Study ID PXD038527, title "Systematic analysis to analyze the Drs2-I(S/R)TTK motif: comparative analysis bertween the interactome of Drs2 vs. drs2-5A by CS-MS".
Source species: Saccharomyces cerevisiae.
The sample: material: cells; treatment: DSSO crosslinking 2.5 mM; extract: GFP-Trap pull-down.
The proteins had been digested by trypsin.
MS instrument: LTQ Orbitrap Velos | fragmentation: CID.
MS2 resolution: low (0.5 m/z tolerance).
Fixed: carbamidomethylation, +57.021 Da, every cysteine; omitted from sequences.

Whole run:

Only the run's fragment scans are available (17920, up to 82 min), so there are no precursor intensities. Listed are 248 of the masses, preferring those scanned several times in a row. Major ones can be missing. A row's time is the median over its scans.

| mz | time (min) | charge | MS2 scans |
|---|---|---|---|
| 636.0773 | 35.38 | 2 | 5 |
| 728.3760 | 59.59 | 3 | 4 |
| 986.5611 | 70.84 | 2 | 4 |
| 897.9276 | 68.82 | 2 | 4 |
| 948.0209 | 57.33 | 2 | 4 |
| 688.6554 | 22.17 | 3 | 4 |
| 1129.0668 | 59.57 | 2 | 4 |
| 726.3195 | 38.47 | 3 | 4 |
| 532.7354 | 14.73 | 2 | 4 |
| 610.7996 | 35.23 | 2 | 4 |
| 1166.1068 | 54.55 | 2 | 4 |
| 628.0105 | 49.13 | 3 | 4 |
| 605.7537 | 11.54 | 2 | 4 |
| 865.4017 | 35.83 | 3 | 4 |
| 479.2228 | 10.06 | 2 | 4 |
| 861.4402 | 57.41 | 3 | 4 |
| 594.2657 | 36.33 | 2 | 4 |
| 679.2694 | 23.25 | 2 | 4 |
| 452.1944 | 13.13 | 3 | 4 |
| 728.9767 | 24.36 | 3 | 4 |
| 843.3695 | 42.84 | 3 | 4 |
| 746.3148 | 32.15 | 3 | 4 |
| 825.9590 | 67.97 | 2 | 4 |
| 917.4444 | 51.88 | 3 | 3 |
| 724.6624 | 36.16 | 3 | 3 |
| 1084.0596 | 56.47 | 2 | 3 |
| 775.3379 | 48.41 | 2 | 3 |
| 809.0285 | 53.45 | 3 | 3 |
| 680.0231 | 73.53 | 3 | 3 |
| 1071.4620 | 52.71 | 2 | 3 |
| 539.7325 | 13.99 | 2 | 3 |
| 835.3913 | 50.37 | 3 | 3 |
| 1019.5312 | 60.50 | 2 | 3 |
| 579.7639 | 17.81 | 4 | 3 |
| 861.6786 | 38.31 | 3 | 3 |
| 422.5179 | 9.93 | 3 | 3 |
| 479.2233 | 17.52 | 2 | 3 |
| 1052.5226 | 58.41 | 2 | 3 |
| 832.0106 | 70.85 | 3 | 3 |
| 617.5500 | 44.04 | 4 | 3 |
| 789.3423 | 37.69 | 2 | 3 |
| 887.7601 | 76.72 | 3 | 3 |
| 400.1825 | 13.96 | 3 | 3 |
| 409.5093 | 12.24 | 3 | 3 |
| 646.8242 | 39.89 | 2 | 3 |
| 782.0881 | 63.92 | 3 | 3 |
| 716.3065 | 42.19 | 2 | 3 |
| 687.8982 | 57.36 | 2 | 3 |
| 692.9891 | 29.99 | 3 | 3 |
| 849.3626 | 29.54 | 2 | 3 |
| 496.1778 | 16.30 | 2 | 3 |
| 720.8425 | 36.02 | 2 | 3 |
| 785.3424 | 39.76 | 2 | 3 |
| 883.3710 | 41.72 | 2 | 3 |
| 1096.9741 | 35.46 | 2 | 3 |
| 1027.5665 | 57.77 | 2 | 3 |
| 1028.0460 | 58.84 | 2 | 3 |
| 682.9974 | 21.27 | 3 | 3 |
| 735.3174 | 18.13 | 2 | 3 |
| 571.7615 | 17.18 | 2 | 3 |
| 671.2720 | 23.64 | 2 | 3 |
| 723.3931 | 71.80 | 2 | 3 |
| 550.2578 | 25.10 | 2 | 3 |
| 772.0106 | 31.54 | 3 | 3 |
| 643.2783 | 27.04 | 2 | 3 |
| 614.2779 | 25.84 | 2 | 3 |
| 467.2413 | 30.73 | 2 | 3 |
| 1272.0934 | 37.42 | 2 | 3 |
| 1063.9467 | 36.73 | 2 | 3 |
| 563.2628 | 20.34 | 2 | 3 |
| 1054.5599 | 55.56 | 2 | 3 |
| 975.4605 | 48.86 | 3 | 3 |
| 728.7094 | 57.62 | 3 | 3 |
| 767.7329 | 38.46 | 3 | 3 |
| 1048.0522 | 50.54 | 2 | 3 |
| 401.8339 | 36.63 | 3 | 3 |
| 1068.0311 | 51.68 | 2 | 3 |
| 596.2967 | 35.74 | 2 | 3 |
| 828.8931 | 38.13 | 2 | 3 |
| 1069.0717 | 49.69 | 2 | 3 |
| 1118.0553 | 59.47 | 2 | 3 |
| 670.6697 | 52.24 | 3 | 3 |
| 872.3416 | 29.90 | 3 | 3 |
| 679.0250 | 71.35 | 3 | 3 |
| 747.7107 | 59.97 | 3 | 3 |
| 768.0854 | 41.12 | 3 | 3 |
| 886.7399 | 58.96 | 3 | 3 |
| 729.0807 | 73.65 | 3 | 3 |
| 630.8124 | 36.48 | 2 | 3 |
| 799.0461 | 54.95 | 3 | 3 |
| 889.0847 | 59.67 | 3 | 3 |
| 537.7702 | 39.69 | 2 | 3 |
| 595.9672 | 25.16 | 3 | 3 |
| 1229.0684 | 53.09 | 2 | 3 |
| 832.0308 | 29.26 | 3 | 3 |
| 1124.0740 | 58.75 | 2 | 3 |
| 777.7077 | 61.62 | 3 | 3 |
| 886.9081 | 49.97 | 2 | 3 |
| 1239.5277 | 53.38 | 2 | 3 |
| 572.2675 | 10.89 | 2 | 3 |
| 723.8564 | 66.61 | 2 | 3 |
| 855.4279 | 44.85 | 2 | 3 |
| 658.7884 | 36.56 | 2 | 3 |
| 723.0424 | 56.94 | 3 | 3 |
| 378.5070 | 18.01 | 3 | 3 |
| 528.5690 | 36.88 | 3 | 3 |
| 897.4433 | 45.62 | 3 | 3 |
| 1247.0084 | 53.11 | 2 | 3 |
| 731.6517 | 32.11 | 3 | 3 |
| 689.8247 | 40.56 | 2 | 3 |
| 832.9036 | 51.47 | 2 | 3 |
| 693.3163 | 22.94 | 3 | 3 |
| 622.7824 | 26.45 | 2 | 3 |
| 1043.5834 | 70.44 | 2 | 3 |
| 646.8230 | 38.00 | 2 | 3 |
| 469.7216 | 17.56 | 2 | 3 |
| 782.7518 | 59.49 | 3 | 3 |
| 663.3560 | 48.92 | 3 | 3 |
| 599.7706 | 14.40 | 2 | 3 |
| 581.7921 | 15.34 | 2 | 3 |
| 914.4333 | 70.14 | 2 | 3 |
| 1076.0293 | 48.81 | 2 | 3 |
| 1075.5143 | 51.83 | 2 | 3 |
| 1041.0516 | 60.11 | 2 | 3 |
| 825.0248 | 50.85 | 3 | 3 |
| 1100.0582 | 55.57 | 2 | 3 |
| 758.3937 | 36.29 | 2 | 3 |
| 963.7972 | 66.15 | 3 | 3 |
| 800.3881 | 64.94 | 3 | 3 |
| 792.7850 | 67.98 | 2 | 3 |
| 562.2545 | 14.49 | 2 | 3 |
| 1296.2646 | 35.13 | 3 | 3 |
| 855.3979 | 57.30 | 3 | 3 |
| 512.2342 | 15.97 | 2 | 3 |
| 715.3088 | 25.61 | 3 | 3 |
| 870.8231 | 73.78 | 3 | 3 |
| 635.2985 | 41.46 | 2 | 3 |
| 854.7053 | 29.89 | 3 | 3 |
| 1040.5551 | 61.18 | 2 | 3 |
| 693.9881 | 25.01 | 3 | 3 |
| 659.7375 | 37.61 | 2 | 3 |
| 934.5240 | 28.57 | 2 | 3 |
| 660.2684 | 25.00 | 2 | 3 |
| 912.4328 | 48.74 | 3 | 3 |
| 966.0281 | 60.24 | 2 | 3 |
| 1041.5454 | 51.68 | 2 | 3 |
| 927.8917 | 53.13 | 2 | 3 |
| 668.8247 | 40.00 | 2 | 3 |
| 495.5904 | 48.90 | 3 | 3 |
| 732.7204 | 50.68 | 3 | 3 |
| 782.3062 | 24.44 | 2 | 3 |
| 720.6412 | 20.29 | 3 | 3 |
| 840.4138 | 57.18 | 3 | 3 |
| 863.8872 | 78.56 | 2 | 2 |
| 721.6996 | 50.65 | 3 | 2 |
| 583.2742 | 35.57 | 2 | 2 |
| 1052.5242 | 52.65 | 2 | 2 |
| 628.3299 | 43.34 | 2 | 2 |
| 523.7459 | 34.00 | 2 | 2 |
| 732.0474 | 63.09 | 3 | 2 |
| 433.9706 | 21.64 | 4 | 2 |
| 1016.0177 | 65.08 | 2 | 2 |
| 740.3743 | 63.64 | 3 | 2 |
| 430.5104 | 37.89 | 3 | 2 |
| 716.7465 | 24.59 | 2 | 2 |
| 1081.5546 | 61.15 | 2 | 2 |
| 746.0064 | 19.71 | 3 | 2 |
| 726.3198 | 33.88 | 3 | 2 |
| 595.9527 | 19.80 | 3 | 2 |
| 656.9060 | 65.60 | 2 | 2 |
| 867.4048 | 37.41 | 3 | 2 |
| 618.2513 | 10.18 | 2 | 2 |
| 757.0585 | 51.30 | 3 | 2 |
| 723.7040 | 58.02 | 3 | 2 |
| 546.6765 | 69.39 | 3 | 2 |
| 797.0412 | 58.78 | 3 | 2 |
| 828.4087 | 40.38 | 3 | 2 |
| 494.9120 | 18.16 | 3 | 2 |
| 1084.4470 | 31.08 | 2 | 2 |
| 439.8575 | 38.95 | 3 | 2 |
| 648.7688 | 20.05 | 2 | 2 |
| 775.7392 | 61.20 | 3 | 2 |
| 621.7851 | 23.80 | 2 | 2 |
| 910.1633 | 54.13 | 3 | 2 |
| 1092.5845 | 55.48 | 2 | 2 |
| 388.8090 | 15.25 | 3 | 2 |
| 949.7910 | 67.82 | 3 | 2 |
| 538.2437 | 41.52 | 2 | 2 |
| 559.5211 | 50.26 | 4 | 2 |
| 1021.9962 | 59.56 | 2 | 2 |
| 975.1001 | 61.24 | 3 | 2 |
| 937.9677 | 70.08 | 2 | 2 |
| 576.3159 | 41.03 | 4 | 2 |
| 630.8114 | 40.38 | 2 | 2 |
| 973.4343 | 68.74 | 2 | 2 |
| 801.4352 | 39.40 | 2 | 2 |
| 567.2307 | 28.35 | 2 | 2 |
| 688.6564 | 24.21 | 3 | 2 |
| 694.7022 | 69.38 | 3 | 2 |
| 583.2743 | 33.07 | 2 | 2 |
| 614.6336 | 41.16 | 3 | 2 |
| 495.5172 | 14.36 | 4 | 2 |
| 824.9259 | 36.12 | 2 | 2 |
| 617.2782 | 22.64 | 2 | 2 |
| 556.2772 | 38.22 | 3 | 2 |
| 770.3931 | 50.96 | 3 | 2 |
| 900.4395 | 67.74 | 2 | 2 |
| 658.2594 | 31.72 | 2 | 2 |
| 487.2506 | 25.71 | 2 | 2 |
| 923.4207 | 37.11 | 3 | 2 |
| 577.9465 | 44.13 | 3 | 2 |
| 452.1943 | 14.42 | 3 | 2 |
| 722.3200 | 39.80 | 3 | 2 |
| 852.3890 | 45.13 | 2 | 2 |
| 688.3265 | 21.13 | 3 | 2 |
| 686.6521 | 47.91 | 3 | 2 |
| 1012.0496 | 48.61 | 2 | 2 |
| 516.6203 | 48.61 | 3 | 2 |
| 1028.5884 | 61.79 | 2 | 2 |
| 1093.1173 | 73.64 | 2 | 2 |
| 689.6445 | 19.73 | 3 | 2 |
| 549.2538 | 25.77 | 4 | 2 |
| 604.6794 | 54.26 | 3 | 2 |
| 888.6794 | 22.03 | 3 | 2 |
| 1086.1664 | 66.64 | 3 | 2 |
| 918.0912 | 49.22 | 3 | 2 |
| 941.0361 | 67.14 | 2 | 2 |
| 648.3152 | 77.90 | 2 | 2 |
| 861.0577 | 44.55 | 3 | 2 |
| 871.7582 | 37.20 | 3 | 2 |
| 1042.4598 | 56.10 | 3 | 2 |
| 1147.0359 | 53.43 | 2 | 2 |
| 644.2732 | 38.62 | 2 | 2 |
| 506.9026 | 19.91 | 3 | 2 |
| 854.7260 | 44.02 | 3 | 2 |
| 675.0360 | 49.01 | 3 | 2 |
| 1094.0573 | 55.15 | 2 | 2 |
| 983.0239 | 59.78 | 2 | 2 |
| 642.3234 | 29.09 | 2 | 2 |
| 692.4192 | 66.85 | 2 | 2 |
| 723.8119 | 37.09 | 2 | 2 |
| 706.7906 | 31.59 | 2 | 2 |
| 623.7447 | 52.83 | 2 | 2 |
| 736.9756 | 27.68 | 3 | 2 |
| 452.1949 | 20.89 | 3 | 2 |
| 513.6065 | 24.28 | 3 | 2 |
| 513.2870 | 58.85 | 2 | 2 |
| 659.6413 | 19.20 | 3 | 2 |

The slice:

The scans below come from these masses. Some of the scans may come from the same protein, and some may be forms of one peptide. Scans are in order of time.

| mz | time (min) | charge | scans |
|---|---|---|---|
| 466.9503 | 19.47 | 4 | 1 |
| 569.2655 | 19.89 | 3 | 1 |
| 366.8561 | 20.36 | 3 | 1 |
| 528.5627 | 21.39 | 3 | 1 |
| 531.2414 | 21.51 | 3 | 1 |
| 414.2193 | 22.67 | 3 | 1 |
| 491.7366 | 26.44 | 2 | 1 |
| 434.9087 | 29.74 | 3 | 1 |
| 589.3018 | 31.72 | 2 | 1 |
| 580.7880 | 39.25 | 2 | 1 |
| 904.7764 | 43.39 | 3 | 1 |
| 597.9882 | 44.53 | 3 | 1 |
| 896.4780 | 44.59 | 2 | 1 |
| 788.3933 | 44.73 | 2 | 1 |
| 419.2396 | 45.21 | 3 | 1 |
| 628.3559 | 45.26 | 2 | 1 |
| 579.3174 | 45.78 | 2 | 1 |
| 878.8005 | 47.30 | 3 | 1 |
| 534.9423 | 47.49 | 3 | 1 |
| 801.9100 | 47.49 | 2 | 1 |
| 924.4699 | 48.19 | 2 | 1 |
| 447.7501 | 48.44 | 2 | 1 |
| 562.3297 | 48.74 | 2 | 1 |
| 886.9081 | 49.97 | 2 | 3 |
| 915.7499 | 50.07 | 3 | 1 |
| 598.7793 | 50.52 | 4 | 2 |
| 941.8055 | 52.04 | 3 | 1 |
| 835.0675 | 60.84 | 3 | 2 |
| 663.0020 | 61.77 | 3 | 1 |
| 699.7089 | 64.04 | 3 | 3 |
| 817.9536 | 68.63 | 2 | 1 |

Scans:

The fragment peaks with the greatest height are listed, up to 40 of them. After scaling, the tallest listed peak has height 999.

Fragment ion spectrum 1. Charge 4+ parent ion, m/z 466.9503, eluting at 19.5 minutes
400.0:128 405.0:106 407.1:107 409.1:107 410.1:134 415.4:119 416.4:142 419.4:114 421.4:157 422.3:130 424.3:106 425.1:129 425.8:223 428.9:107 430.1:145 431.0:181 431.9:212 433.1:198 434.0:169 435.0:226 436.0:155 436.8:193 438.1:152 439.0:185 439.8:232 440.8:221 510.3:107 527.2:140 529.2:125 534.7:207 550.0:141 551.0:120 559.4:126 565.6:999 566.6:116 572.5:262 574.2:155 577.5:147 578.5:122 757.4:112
Likeliest peptide: not identified

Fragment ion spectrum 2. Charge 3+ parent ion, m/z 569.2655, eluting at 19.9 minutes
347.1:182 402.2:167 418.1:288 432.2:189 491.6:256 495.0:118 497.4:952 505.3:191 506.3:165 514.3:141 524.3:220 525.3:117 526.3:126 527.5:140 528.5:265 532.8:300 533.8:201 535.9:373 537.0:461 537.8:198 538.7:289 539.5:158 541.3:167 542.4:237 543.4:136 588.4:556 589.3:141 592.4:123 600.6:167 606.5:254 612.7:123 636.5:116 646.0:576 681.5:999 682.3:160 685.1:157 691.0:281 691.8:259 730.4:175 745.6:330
Likeliest peptide: TDKADSGLDNEKCPR (strong)
Marked peaks: 432.2 = y3, 497.4 = y13(3+), 535.9 = y14(3+) or y9-H2O(2+), 588.4 = y10(2+), 646.0 = y11(2+), 681.5 = y12(2+), 745.6 = y13(2+)

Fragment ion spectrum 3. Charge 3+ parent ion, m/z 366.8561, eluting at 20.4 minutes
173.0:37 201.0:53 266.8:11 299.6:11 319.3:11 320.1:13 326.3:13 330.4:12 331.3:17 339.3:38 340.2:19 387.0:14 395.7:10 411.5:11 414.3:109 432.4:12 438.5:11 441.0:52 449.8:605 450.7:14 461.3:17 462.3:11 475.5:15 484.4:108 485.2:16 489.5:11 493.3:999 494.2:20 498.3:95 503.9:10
Likeliest peptide: ISAN(+0.98)NHNISK (weak) / ISANN(+0.98)HNISK (very weak) / ISANNHN(+0.98)ISK (very weak)
Marked peaks, assuming the first: 173.0 = a2, 201.0 = b2, 414.3 = y7(2+), 449.8 = y8(2+), 484.4 = y9-H2O(2+), 493.3 = y9(2+)

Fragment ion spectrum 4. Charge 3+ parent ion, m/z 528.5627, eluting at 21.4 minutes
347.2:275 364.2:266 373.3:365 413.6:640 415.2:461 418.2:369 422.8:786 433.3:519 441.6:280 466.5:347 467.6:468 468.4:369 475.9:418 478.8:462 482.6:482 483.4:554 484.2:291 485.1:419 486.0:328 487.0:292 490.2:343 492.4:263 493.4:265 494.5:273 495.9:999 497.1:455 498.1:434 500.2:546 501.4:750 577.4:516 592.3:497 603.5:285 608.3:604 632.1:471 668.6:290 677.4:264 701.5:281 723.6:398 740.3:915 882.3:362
Likeliest peptide: HNEEDDVHTQMTK (moderate)
Marked peaks: 364.2 = y6-H2O(2+) or b3-NH3, 373.3 = y6(2+), 422.8 = y7(2+), 603.5 = b10(2+), 608.3 = y5, 668.6 = b11(2+), 740.3 = b6

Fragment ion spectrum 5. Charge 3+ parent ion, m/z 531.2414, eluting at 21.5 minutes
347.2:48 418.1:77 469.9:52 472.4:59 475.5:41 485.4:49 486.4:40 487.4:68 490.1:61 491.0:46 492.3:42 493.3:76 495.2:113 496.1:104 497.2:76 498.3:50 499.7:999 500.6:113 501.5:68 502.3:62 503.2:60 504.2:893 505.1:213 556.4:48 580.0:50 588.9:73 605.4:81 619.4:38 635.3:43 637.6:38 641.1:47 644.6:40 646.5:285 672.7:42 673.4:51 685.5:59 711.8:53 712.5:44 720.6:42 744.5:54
Likeliest peptide: NWDGRTDKDAEER (very strong)
Marked peaks: 504.2 = y4, 505.1 = y4 M+1, 646.5 = y11(2+)

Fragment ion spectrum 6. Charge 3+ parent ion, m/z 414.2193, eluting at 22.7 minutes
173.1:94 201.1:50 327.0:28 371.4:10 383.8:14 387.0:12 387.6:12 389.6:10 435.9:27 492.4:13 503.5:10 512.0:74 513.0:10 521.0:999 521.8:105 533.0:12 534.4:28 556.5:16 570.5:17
Likeliest peptide: TVGIAGHTYHGK (strong)
Marked peaks: 173.1 = a2, 201.1 = b2, 435.9 = y8(2+), 512.0 = y10-H2O(2+), 521.0 = y10(2+)

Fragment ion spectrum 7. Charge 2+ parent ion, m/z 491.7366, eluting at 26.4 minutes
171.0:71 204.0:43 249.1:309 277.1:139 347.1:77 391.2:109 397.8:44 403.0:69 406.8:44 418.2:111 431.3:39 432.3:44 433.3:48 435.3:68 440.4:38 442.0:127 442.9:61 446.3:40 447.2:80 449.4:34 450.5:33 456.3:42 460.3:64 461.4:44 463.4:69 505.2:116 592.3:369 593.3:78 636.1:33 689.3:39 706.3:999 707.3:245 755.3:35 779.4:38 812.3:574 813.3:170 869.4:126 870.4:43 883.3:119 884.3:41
Likeliest peptide: LYNCEVGK (very strong)
Marked peaks: 204.0 = y2, 249.1 = a2, 277.1 = b2, 391.2 = b3, 432.3 = y4, 435.3 = y7(2+), 592.3 = y5, 593.3 = y5 M+1, 689.3 = y6-NH3, 706.3 = y6, 707.3 = y6 M+1, 779.4 = b6, 869.4 = y7, 870.4 = y7 M+1

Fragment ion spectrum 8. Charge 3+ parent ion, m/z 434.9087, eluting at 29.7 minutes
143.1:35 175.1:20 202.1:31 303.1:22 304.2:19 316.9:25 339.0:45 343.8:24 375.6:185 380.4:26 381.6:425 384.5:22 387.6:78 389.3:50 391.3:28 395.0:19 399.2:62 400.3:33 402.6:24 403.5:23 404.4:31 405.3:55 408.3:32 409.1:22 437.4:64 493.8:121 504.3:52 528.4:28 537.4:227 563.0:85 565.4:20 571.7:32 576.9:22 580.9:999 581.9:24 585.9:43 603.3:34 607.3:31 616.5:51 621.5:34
Likeliest peptide: AASSINRVDTIR (very strong)
Marked peaks: 143.1 = b2, 175.1 = y1, 202.1 = a3, 380.4 = y6(2+), 381.6 = y10-H2O(3+), 389.3 = y3, 437.4 = y7(2+), 493.8 = y8(2+), 504.3 = y4, 537.4 = y9(2+), 580.9 = y10(2+), 603.3 = y5, 616.5 = y11(2+)

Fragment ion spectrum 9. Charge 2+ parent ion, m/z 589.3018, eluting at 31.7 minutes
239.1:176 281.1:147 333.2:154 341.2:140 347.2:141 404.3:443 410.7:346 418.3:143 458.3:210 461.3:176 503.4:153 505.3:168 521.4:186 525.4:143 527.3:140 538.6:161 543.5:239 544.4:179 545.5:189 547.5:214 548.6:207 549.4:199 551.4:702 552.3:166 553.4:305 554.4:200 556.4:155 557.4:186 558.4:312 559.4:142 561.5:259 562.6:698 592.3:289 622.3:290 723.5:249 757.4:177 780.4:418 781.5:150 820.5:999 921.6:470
Likeliest peptide: QQTPTAFAASR (very strong)
Marked peaks: 239.1 = b2-H2O, 333.2 = y3, 341.2 = b3-NH3, 404.3 = y4, 410.7 = y8(2+), 461.3 = y9(2+), 525.4 = y10(2+), 551.4 = y5, 552.3 = y5 M+1, 556.4 = b5, 622.3 = y6, 723.5 = y7, 757.4 = b7-NH3, 820.5 = y8, 921.6 = y9

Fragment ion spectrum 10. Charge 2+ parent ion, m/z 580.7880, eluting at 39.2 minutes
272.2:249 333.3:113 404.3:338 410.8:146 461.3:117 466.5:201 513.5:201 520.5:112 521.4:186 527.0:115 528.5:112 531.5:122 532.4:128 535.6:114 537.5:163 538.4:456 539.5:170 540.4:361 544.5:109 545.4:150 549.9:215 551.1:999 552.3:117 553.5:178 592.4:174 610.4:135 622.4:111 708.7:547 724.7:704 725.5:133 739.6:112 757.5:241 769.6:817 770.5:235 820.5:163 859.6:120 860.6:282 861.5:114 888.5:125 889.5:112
Relative to scan 9, this peptide measures about 17.03 Da lighter. The peaks in common include scan 9's y3, y4, y6, y8, y8(2+) and y9(2+).
Likeliest peptide: (-17.03)-QQTPTAFAASR (very strong)
Marked peaks: 333.3 = y3, 404.3 = y4, 410.8 = y8(2+), 461.3 = y9(2+), 521.4 = b5-H2O, 592.4 = b6-H2O, 610.4 = b6, 622.4 = y6, 757.5 = b7, 820.5 = y8

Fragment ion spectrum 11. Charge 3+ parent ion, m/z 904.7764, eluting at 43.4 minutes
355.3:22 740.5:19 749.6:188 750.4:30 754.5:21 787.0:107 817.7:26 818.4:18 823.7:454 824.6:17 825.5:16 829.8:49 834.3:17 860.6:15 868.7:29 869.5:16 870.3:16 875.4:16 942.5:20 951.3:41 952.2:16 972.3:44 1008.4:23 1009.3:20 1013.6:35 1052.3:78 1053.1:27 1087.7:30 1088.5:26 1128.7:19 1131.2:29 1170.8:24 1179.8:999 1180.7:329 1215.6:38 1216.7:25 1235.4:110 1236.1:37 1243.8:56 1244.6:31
Likeliest peptide: IIQPSASDQQFPGKSDGYEYTVGPK (very strong)
Marked peaks: 355.3 = b3, 749.6 = y14(2+) or b14(2+), 754.5 = y21(3+), 787.0 = y22(3+), 951.3 = y17(2+), 1008.4 = y18(2+), 1013.6 = y9, 1052.3 = y19(2+), 1087.7 = y20(2+), 1131.2 = y21(2+), 1179.8 = y22(2+), 1235.4 = b23(2+), 1243.8 = y23(2+)

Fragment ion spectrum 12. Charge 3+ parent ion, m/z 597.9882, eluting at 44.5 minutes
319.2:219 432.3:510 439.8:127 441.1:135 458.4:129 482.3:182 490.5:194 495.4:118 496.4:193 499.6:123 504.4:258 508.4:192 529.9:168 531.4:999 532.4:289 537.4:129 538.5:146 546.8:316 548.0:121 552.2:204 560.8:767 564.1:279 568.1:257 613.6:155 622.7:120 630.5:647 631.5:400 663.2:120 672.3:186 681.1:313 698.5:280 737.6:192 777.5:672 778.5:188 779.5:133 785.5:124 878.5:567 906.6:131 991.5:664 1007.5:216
Likeliest peptide: LKNNEVSTEFVVIN(+0.98)GK (strong)
Marked peaks: 319.2 = y3, 432.3 = y4, 495.4 = y9-H2O(2+), 504.4 = y9(2+), 508.4 = b9(2+), 531.4 = y5, 532.4 = y5 M+1, 630.5 = y6, 681.1 = b12(2+), 698.5 = b6, 737.6 = b13(2+), 777.5 = y7, 778.5 = y7 M+1, 785.5 = b7, 906.6 = y8, 1007.5 = y9

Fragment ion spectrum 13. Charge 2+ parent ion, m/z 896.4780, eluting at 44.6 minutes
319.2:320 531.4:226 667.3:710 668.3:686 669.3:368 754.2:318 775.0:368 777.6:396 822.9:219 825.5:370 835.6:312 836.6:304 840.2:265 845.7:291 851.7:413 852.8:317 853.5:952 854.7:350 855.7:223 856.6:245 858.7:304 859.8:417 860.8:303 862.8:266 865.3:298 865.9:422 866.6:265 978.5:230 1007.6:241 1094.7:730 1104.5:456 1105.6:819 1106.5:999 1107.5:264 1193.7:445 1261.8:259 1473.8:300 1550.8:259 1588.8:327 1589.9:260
The same neutral mass as scan 12, at another charge and at about the same time. Shared peaks include that scan's y3, y5, y7 and y9.
Likeliest peptide: LKNNEVSTEFVVIN(+0.98)GK (very strong)
Marked peaks: 319.2 = y3, 531.4 = y5, 777.6 = y7, 840.2 = y15(2+), 1007.6 = y9, 1094.7 = y10, 1193.7 = y11, 1261.8 = b11, 1473.8 = b13, 1550.8 = y14, 1588.8 = b14, 1589.9 = b14 M+1

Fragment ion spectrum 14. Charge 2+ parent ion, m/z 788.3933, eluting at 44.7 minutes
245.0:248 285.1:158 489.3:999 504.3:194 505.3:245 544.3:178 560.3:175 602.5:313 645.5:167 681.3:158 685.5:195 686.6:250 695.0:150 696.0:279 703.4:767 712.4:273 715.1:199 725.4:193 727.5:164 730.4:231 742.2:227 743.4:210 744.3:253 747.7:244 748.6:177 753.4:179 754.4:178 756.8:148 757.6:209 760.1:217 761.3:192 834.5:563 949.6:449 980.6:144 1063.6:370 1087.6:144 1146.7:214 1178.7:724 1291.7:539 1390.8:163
Likeliest peptide: GQVLDNDMTLNTVR (very strong)
Marked peaks: 285.1 = b3, 489.3 = y4, 602.5 = y5, 685.5 = y6-H2O, 696.0 = y12(2+), 703.4 = y6, 725.4 = b7-NH3, 742.2 = b7, 760.1 = y13(2+), 834.5 = y7, 949.6 = y8, 1063.6 = y9, 1087.6 = b10, 1178.7 = y10, 1291.7 = y11, 1390.8 = y12

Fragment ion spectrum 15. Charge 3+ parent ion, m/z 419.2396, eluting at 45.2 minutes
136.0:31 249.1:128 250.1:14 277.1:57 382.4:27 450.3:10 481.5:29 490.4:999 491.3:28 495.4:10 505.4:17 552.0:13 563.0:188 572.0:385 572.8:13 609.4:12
Likeliest peptide: IYSESLLFKR (very strong)
Marked peaks: 136.0 = immonium Y, 249.1 = a2, 277.1 = b2, 382.4 = y6(2+), 481.5 = y8-H2O(2+), 490.4 = y8(2+), 563.0 = y9-H2O(2+) or y4, 572.0 = y9(2+)

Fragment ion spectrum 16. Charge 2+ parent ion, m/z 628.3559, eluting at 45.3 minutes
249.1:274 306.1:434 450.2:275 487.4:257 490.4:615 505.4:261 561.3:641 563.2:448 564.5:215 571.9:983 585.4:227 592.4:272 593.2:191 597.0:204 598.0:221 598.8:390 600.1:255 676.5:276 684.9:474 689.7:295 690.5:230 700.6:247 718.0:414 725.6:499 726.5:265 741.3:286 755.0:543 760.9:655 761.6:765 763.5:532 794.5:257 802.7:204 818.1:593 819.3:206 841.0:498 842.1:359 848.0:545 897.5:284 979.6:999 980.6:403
Likeliest peptide: IYSESLLFKR (very strong)
Marked peaks: 249.1 = a2, 450.2 = y3, 490.4 = y8(2+), 563.2 = y4, 571.9 = y9(2+), 676.5 = y5, 763.5 = y6, 979.6 = y8, 980.6 = y8 M+1

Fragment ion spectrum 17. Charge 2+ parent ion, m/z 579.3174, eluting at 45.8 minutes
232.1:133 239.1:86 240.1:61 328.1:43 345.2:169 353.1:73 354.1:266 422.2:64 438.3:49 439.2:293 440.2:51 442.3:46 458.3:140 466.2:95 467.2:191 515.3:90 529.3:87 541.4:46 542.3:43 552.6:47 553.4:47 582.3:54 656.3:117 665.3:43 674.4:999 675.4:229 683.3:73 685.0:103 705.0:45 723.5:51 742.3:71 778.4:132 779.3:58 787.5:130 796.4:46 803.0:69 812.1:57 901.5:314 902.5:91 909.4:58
Likeliest peptide: QQNIDTLLGR (very strong)
Marked peaks: 232.1 = y2, 239.1 = b2-H2O, 328.1 = y3-NH3, 345.2 = y3, 353.1 = b3-H2O, 354.1 = b3-NH3, 458.3 = y4, 466.2 = b4-H2O, 467.2 = b4-NH3, 515.3 = y9(2+), 541.4 = y5-H2O, 582.3 = b5-NH3, 656.3 = y6-H2O, 674.4 = y6, 675.4 = y6 M+1, 683.3 = b6-NH3, 787.5 = y7, 796.4 = b7-NH3, 901.5 = y8, 902.5 = y8 M+1, 909.4 = b8-NH3

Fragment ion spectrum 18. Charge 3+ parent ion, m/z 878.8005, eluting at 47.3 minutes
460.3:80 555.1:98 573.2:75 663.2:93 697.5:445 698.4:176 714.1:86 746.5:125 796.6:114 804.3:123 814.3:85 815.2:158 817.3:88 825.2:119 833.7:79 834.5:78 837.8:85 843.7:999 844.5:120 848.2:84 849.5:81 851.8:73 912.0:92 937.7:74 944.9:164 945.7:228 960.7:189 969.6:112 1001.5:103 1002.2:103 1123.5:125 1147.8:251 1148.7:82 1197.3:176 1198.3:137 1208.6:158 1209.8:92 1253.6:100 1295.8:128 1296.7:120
Likeliest peptide: KLVYEIPTEHESPNNSVPLALQR (very strong)
Marked peaks: 697.5 = y6, 698.4 = y6 M+1, 714.1 = b12(2+), 746.5 = b6, 796.6 = y7, 843.7 = b7, 844.5 = b7 M+1, 944.9 = y17(2+) or b8, 960.7 = b17-H2O(2+), 969.6 = b17(2+), 1001.5 = y18(2+), 1147.8 = y20(2+), 1197.3 = y21(2+), 1208.6 = y11, 1209.8 = y11 M+1, 1253.6 = y22(2+), 1295.8 = y12, 1296.7 = y12 M+1

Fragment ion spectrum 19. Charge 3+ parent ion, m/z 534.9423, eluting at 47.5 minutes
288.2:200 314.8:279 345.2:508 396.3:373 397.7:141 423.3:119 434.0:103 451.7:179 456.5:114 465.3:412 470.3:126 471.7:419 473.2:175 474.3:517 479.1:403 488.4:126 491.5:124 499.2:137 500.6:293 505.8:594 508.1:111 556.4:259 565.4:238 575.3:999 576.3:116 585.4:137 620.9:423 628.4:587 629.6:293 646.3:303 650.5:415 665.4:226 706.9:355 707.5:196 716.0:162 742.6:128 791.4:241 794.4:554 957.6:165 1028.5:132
Likeliest peptide: TALHLEEYATEGLR (very strong)
Marked peaks: 288.2 = y2, 345.2 = y3, 397.7 = b7(2+), 423.3 = b4, 474.3 = y4, 479.1 = b8(2+), 505.8 = b9-H2O(2+), 556.4 = b10-H2O(2+), 565.4 = b10(2+), 575.3 = y5, 576.3 = y5 M+1, 620.9 = b11-H2O(2+), 628.4 = y6-H2O, 646.3 = y6, 665.4 = b6, 716.0 = y12(2+), 742.6 = y13-H2O(2+), 791.4 = y7-H2O, 794.4 = b7, 957.6 = b8, 1028.5 = b9

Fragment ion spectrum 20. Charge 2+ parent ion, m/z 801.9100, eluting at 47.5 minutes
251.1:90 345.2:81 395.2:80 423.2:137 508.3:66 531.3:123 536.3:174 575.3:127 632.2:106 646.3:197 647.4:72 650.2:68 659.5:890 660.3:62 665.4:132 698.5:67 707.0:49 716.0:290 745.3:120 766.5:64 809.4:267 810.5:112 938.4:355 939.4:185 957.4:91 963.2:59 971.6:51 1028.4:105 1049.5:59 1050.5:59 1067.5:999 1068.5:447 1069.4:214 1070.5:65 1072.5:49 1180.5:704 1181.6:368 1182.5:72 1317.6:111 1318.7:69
Same neutral mass as scan 19, at another charge and at about the same time. Shared peaks include that scan's b4, b6, b8, b9, y3, y5, y6 and y12(2+).
Likeliest peptide: TALHLEEYATEGLR (very strong)
Marked peaks: 345.2 = y3, 395.2 = a4, 423.2 = b4, 508.3 = a5, 536.3 = b5, 575.3 = y5, 646.3 = y6, 659.5 = y11(2+), 665.4 = b6, 707.0 = y12-H2O(2+), 716.0 = y12(2+), 766.5 = a7, 809.4 = y7, 810.5 = y7 M+1, 938.4 = y8, 957.4 = b8, 1028.4 = b9, 1049.5 = y9-H2O, 1067.5 = y9, 1068.5 = y9 M+1, 1180.5 = y10, 1181.6 = y10 M+1, 1317.6 = y11, 1318.7 = y11 M+1

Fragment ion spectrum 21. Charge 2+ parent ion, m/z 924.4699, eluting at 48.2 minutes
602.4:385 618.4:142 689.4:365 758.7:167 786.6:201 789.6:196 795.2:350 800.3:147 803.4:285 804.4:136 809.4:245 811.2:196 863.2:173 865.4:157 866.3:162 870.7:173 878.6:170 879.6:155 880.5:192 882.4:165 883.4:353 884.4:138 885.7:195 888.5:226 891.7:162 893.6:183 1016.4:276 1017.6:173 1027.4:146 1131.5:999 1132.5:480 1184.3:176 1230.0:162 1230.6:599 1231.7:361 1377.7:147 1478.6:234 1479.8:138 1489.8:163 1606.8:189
Likeliest peptide: IQQTFVDVNNSPNMLK (very strong)
Marked peaks: 602.4 = y5, 618.4 = b5, 689.4 = y6, 803.4 = y7, 1016.4 = y9, 1017.6 = y9 M+1, 1131.5 = y10, 1132.5 = y10 M+1, 1230.6 = y11, 1231.7 = y11 M+1, 1377.7 = y12, 1606.8 = y14

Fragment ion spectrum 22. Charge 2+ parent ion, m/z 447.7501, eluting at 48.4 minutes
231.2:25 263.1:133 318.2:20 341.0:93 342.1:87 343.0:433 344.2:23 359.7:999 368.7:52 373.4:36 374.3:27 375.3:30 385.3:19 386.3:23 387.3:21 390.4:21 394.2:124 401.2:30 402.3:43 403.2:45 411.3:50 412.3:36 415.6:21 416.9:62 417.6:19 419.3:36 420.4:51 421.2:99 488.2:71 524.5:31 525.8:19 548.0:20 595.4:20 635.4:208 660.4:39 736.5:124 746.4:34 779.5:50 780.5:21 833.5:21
Likeliest peptide: ASTFDLLK (very strong)
Marked peaks: 359.7 = y6-H2O(2+), 368.7 = y6(2+), 373.4 = y3, 488.2 = y4, 635.4 = y5 or b6, 736.5 = y6

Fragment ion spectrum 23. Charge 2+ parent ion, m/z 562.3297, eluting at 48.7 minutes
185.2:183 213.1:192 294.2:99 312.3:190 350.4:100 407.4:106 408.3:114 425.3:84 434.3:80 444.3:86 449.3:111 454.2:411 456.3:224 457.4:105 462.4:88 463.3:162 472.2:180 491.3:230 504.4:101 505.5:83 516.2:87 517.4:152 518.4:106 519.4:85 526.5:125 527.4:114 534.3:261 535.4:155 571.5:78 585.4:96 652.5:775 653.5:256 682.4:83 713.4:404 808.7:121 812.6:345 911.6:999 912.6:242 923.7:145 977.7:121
Likeliest peptide: IVVVQQYFK (very strong)
Marked peaks: 185.2 = a2, 213.1 = b2, 294.2 = y2 or b3-H2O, 312.3 = b3, 456.3 = y7(2+), 585.4 = y4, 713.4 = y5, 812.6 = y6, 911.6 = y7, 912.6 = y7 M+1, 977.7 = b8

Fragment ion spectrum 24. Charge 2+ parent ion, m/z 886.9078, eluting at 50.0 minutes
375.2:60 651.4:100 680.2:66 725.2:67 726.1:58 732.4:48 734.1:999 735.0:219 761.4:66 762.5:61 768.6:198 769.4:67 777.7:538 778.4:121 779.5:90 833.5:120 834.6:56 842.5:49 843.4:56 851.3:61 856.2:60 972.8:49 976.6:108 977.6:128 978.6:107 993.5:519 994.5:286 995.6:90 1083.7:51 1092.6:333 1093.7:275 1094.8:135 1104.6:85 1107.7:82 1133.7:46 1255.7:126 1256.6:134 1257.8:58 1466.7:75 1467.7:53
Likeliest peptide: FASPNYVCTDEDILK as its M+1 isotope (very weak) / FASPN(+0.98)YVCTDEDILK (very weak)
Marked peaks, assuming the first: 375.2 = a4, 680.2 = b6, 732.4 = y6, 734.1 = y12(2+), 761.4 = b7-H2O, 768.6 = y13-H2O(2+), 777.7 = y13(2+), 833.5 = y7, 834.6 = y7 M+1, 976.6 = y8-NH3, 993.5 = y8, 994.5 = y8 M+1, 1092.6 = y9, 1093.7 = y9 M+1, 1255.7 = y10, 1256.6 = a11, 1466.7 = y12, 1467.7 = y12 M+1

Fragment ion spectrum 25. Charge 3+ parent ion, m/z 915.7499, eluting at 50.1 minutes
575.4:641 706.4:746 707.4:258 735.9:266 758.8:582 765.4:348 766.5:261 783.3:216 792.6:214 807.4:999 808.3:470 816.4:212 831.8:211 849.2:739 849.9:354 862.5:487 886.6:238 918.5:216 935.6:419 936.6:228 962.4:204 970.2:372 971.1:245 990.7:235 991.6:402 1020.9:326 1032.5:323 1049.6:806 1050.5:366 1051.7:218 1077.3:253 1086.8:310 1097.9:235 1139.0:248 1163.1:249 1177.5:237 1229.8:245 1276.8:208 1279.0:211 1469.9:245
Likeliest peptide: MSADFGRPSLDYENLNQTMSQANR (strong)
Marked peaks: 575.4 = y5, 706.4 = y6, 707.4 = y6 M+1, 765.4 = b7, 783.3 = b14-H2O(2+), 792.6 = b14(2+), 807.4 = y7, 808.3 = y7 M+1, 849.2 = b15(2+), 862.5 = b8, 918.5 = y8-NH3, 935.6 = y8, 936.6 = y8 M+1, 970.2 = b17(2+), 1020.9 = b18(2+), 1032.5 = y9-NH3, 1049.6 = y9, 1050.5 = y9 M+1, 1077.3 = b19-H2O(2+), 1097.9 = y19(2+), 1177.5 = b11, 1276.8 = y11

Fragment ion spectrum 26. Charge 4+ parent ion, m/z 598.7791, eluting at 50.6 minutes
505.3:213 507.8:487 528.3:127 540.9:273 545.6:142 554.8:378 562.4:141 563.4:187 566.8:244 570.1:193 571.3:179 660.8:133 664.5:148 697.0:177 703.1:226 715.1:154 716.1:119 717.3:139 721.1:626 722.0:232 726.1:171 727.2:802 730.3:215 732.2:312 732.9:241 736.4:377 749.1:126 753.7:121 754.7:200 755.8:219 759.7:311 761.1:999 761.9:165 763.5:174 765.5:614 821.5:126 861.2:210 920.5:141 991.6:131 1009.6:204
Likeliest peptide: no confident match

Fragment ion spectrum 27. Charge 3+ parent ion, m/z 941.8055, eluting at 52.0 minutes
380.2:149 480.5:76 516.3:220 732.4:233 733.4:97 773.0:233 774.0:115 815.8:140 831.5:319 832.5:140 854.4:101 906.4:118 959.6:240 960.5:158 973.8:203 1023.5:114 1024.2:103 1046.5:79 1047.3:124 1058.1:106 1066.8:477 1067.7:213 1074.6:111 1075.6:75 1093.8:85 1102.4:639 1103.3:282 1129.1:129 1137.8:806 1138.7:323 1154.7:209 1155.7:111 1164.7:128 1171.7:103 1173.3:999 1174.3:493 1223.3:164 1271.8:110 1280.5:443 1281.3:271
Likeliest peptide: TYDVAAASVTNREEELDKVTDVIER (very strong)
Marked peaks: 380.2 = b3, 480.5 = y8(2+), 516.3 = y4, 732.4 = y6, 733.4 = y6 M+1, 815.8 = y22(3+), 831.5 = y7, 832.5 = y7 M+1, 959.6 = y8, 960.5 = y8 M+1, 973.8 = y16(2+), 1023.5 = y17(2+), 1046.5 = b19(2+), 1066.8 = y18(2+), 1074.6 = y9, 1102.4 = y19(2+), 1137.8 = y20(2+), 1154.7 = b21(2+), 1173.3 = y21(2+), 1280.5 = y23(2+)

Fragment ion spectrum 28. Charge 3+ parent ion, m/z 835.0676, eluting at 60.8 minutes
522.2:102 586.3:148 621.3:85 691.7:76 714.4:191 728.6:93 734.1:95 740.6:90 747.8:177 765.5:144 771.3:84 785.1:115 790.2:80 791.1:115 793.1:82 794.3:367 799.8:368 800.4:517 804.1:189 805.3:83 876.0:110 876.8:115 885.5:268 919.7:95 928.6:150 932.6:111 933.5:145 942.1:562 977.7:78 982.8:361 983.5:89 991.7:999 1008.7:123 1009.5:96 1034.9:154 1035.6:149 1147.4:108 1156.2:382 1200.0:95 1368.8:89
Likeliest peptide: GNFDTLYNNRGELFQIVSNQSS (very strong)
Marked peaks: 522.2 = y5, 621.3 = y6, 691.7 = b12(2+), 747.8 = b13(2+), 790.2 = y14(2+), 794.3 = b7-NH3, 885.5 = b15(2+), 919.7 = y16-H2O(2+), 928.6 = y16(2+), 942.1 = b16(2+), 991.7 = b17(2+), 1034.9 = b18(2+), 1156.2 = b20(2+), 1200.0 = b21(2+)

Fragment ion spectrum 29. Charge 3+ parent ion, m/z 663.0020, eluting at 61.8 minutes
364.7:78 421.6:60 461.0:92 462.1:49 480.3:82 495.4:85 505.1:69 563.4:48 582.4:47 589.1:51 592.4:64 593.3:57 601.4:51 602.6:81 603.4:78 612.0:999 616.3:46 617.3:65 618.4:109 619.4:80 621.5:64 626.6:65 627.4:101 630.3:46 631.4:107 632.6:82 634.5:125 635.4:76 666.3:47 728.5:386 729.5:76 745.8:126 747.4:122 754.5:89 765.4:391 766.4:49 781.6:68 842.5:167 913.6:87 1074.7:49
Likeliest peptide: GSDGYWVPVLANPDIVER (strong)
Marked peaks: 480.3 = b5, 563.4 = y10(2+), 612.0 = y11(2+), 621.5 = b12-H2O(2+), 630.3 = b12(2+), 631.4 = y5, 666.3 = b6, 728.5 = y6, 729.5 = y6 M+1, 747.4 = b7-H2O, 754.5 = y13(2+), 765.4 = b7, 766.4 = b7 M+1, 842.5 = y7, 913.6 = y8, 1074.7 = b10

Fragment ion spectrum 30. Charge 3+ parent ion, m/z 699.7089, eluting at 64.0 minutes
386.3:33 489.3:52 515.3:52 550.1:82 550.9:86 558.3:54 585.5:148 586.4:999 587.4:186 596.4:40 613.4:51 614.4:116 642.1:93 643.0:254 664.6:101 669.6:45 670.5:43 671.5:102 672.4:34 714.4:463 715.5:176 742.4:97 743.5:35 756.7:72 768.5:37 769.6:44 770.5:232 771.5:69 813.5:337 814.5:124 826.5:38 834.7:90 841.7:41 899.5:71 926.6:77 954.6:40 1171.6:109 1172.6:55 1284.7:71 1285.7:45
Likeliest peptide: no peptide assigned

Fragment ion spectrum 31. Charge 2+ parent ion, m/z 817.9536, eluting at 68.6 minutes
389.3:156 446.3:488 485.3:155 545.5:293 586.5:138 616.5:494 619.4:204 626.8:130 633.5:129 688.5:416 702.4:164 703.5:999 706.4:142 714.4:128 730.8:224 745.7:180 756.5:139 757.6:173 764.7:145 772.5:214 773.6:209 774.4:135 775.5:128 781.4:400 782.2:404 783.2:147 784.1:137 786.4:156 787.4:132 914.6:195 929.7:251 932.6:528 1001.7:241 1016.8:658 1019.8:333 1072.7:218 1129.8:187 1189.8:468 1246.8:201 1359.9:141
Likeliest peptide: DVQYLSILSAVGLEK (very strong)
Marked peaks: 389.3 = y3, 446.3 = y4, 545.5 = y5, 616.5 = y6, 619.4 = b5, 688.5 = b6-H2O, 703.5 = y7, 706.4 = b6, 914.6 = b8-H2O, 929.7 = y9, 932.6 = b8, 1001.7 = b9-H2O, 1016.8 = y10, 1019.8 = b9, 1072.7 = b10-H2O, 1129.8 = y11, 1189.8 = b11, 1246.8 = b12, 1359.9 = b13

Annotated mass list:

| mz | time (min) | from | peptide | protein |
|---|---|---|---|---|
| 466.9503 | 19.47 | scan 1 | unknown | - |
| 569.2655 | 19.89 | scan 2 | TDKADSGLDNEKCPR | MRI1 |
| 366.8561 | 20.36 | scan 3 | ISAN(+0.98)NHNISK (site uncertain) | TSC13 |
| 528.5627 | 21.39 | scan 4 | HNEEDDVHTQMTK (uncertain) | ABF1, if the peptide is right |
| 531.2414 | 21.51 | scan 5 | NWDGRTDKDAEER | ERG6 |
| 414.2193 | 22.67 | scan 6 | TVGIAGHTYHGK | STE6 |
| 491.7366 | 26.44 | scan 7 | LYNCEVGK | STE6 |
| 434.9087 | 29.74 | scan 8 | AASSINRVDTIR | EHT1 |
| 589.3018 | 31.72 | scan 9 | QQTPTAFAASR | INP53 |
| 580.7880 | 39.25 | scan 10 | (-17.03)-QQTPTAFAASR | INP53 |
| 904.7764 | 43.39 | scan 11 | IIQPSASDQQFPGKSDGYEYTVGPK | TRS31 |
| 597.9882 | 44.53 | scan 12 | LKNNEVSTEFVVIN(+0.98)GK | CHS3 |
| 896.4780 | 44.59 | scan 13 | LKNNEVSTEFVVIN(+0.98)GK | CHS3 |
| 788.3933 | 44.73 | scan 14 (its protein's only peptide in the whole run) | GQVLDNDMTLNTVR | DUF1 (rests on one peptide) |
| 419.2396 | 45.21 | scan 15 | IYSESLLFKR | TRS31 |
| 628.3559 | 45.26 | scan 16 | IYSESLLFKR | TRS31 |
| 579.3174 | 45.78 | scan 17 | QQNIDTLLGR | INP53 |
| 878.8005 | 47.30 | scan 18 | KLVYEIPTEHESPNNSVPLALQR | UBP15 |
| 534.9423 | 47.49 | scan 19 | TALHLEEYATEGLR | DNF2 |
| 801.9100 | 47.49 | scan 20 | TALHLEEYATEGLR | DNF2 |
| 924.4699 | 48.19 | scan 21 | IQQTFVDVNNSPNMLK | ACF4 |
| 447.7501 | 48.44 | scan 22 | ASTFDLLK | CHS3 |
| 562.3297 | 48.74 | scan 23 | IVVVQQYFK | UBP15 |
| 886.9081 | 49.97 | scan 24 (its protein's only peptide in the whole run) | FASPNYVCTDEDILK as its M+1 isotope (only a guess) | GPA1, if the peptide is right (rests on one peptide) |
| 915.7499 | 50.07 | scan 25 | MSADFGRPSLDYENLNQTMSQANR | DNF2 |
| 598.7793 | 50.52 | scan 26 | unknown | - |
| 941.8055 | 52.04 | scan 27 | TYDVAAASVTNREEELDKVTDVIER | DNF2 |
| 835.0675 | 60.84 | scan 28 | GNFDTLYNNRGELFQIVSNQSS | STE6 |
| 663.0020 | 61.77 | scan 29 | GSDGYWVPVLANPDIVER | CHS3 |
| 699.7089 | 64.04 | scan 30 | unknown | - |
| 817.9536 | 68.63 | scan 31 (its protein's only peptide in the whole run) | DVQYLSILSAVGLEK | KEX2 (rests on one peptide) |

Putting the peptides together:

- Scans 6, 7 and 28: 3 peptides of Alpha-factor-transporting ATPase (STE6, P12866). These scans cover residues 1035-1046, 1103-1110 and 1269-1290 of its 1290 residues.
- Scans 9, 10 and 17: 2 peptides of Polyphosphatidylinositol phosphatase INP53 (INP53, Q12271). These scans cover residues 523-532 and 1059-1069 of its 1107 residues.
- Scans 11, 15 and 16: 2 peptides of Trafficking protein particle complex subunit 31 (TRS31, Q03337). These scans cover residues 5-29 and 45-54 of its 283 residues.
- Scans 12, 13, 22 and 29: 3 peptides of Chitin synthase 3 (CHS3, P29465). These scans cover residues 235-250, 536-543 and 917-934 of its 1165 residues.
- Scans 18 and 23: 2 peptides of Ubiquitin carboxyl-terminal hydrolase 15 (UBP15, P50101). These scans cover residues 231-253 and 1119-1127 of its 1230 residues.
- Scans 19, 20, 25 and 27: 3 peptides of Phospholipid-transporting ATPase DNF2 (DNF2, Q12675). These scans cover residues 395-418, 939-952 and 972-996 of its 1612 residues.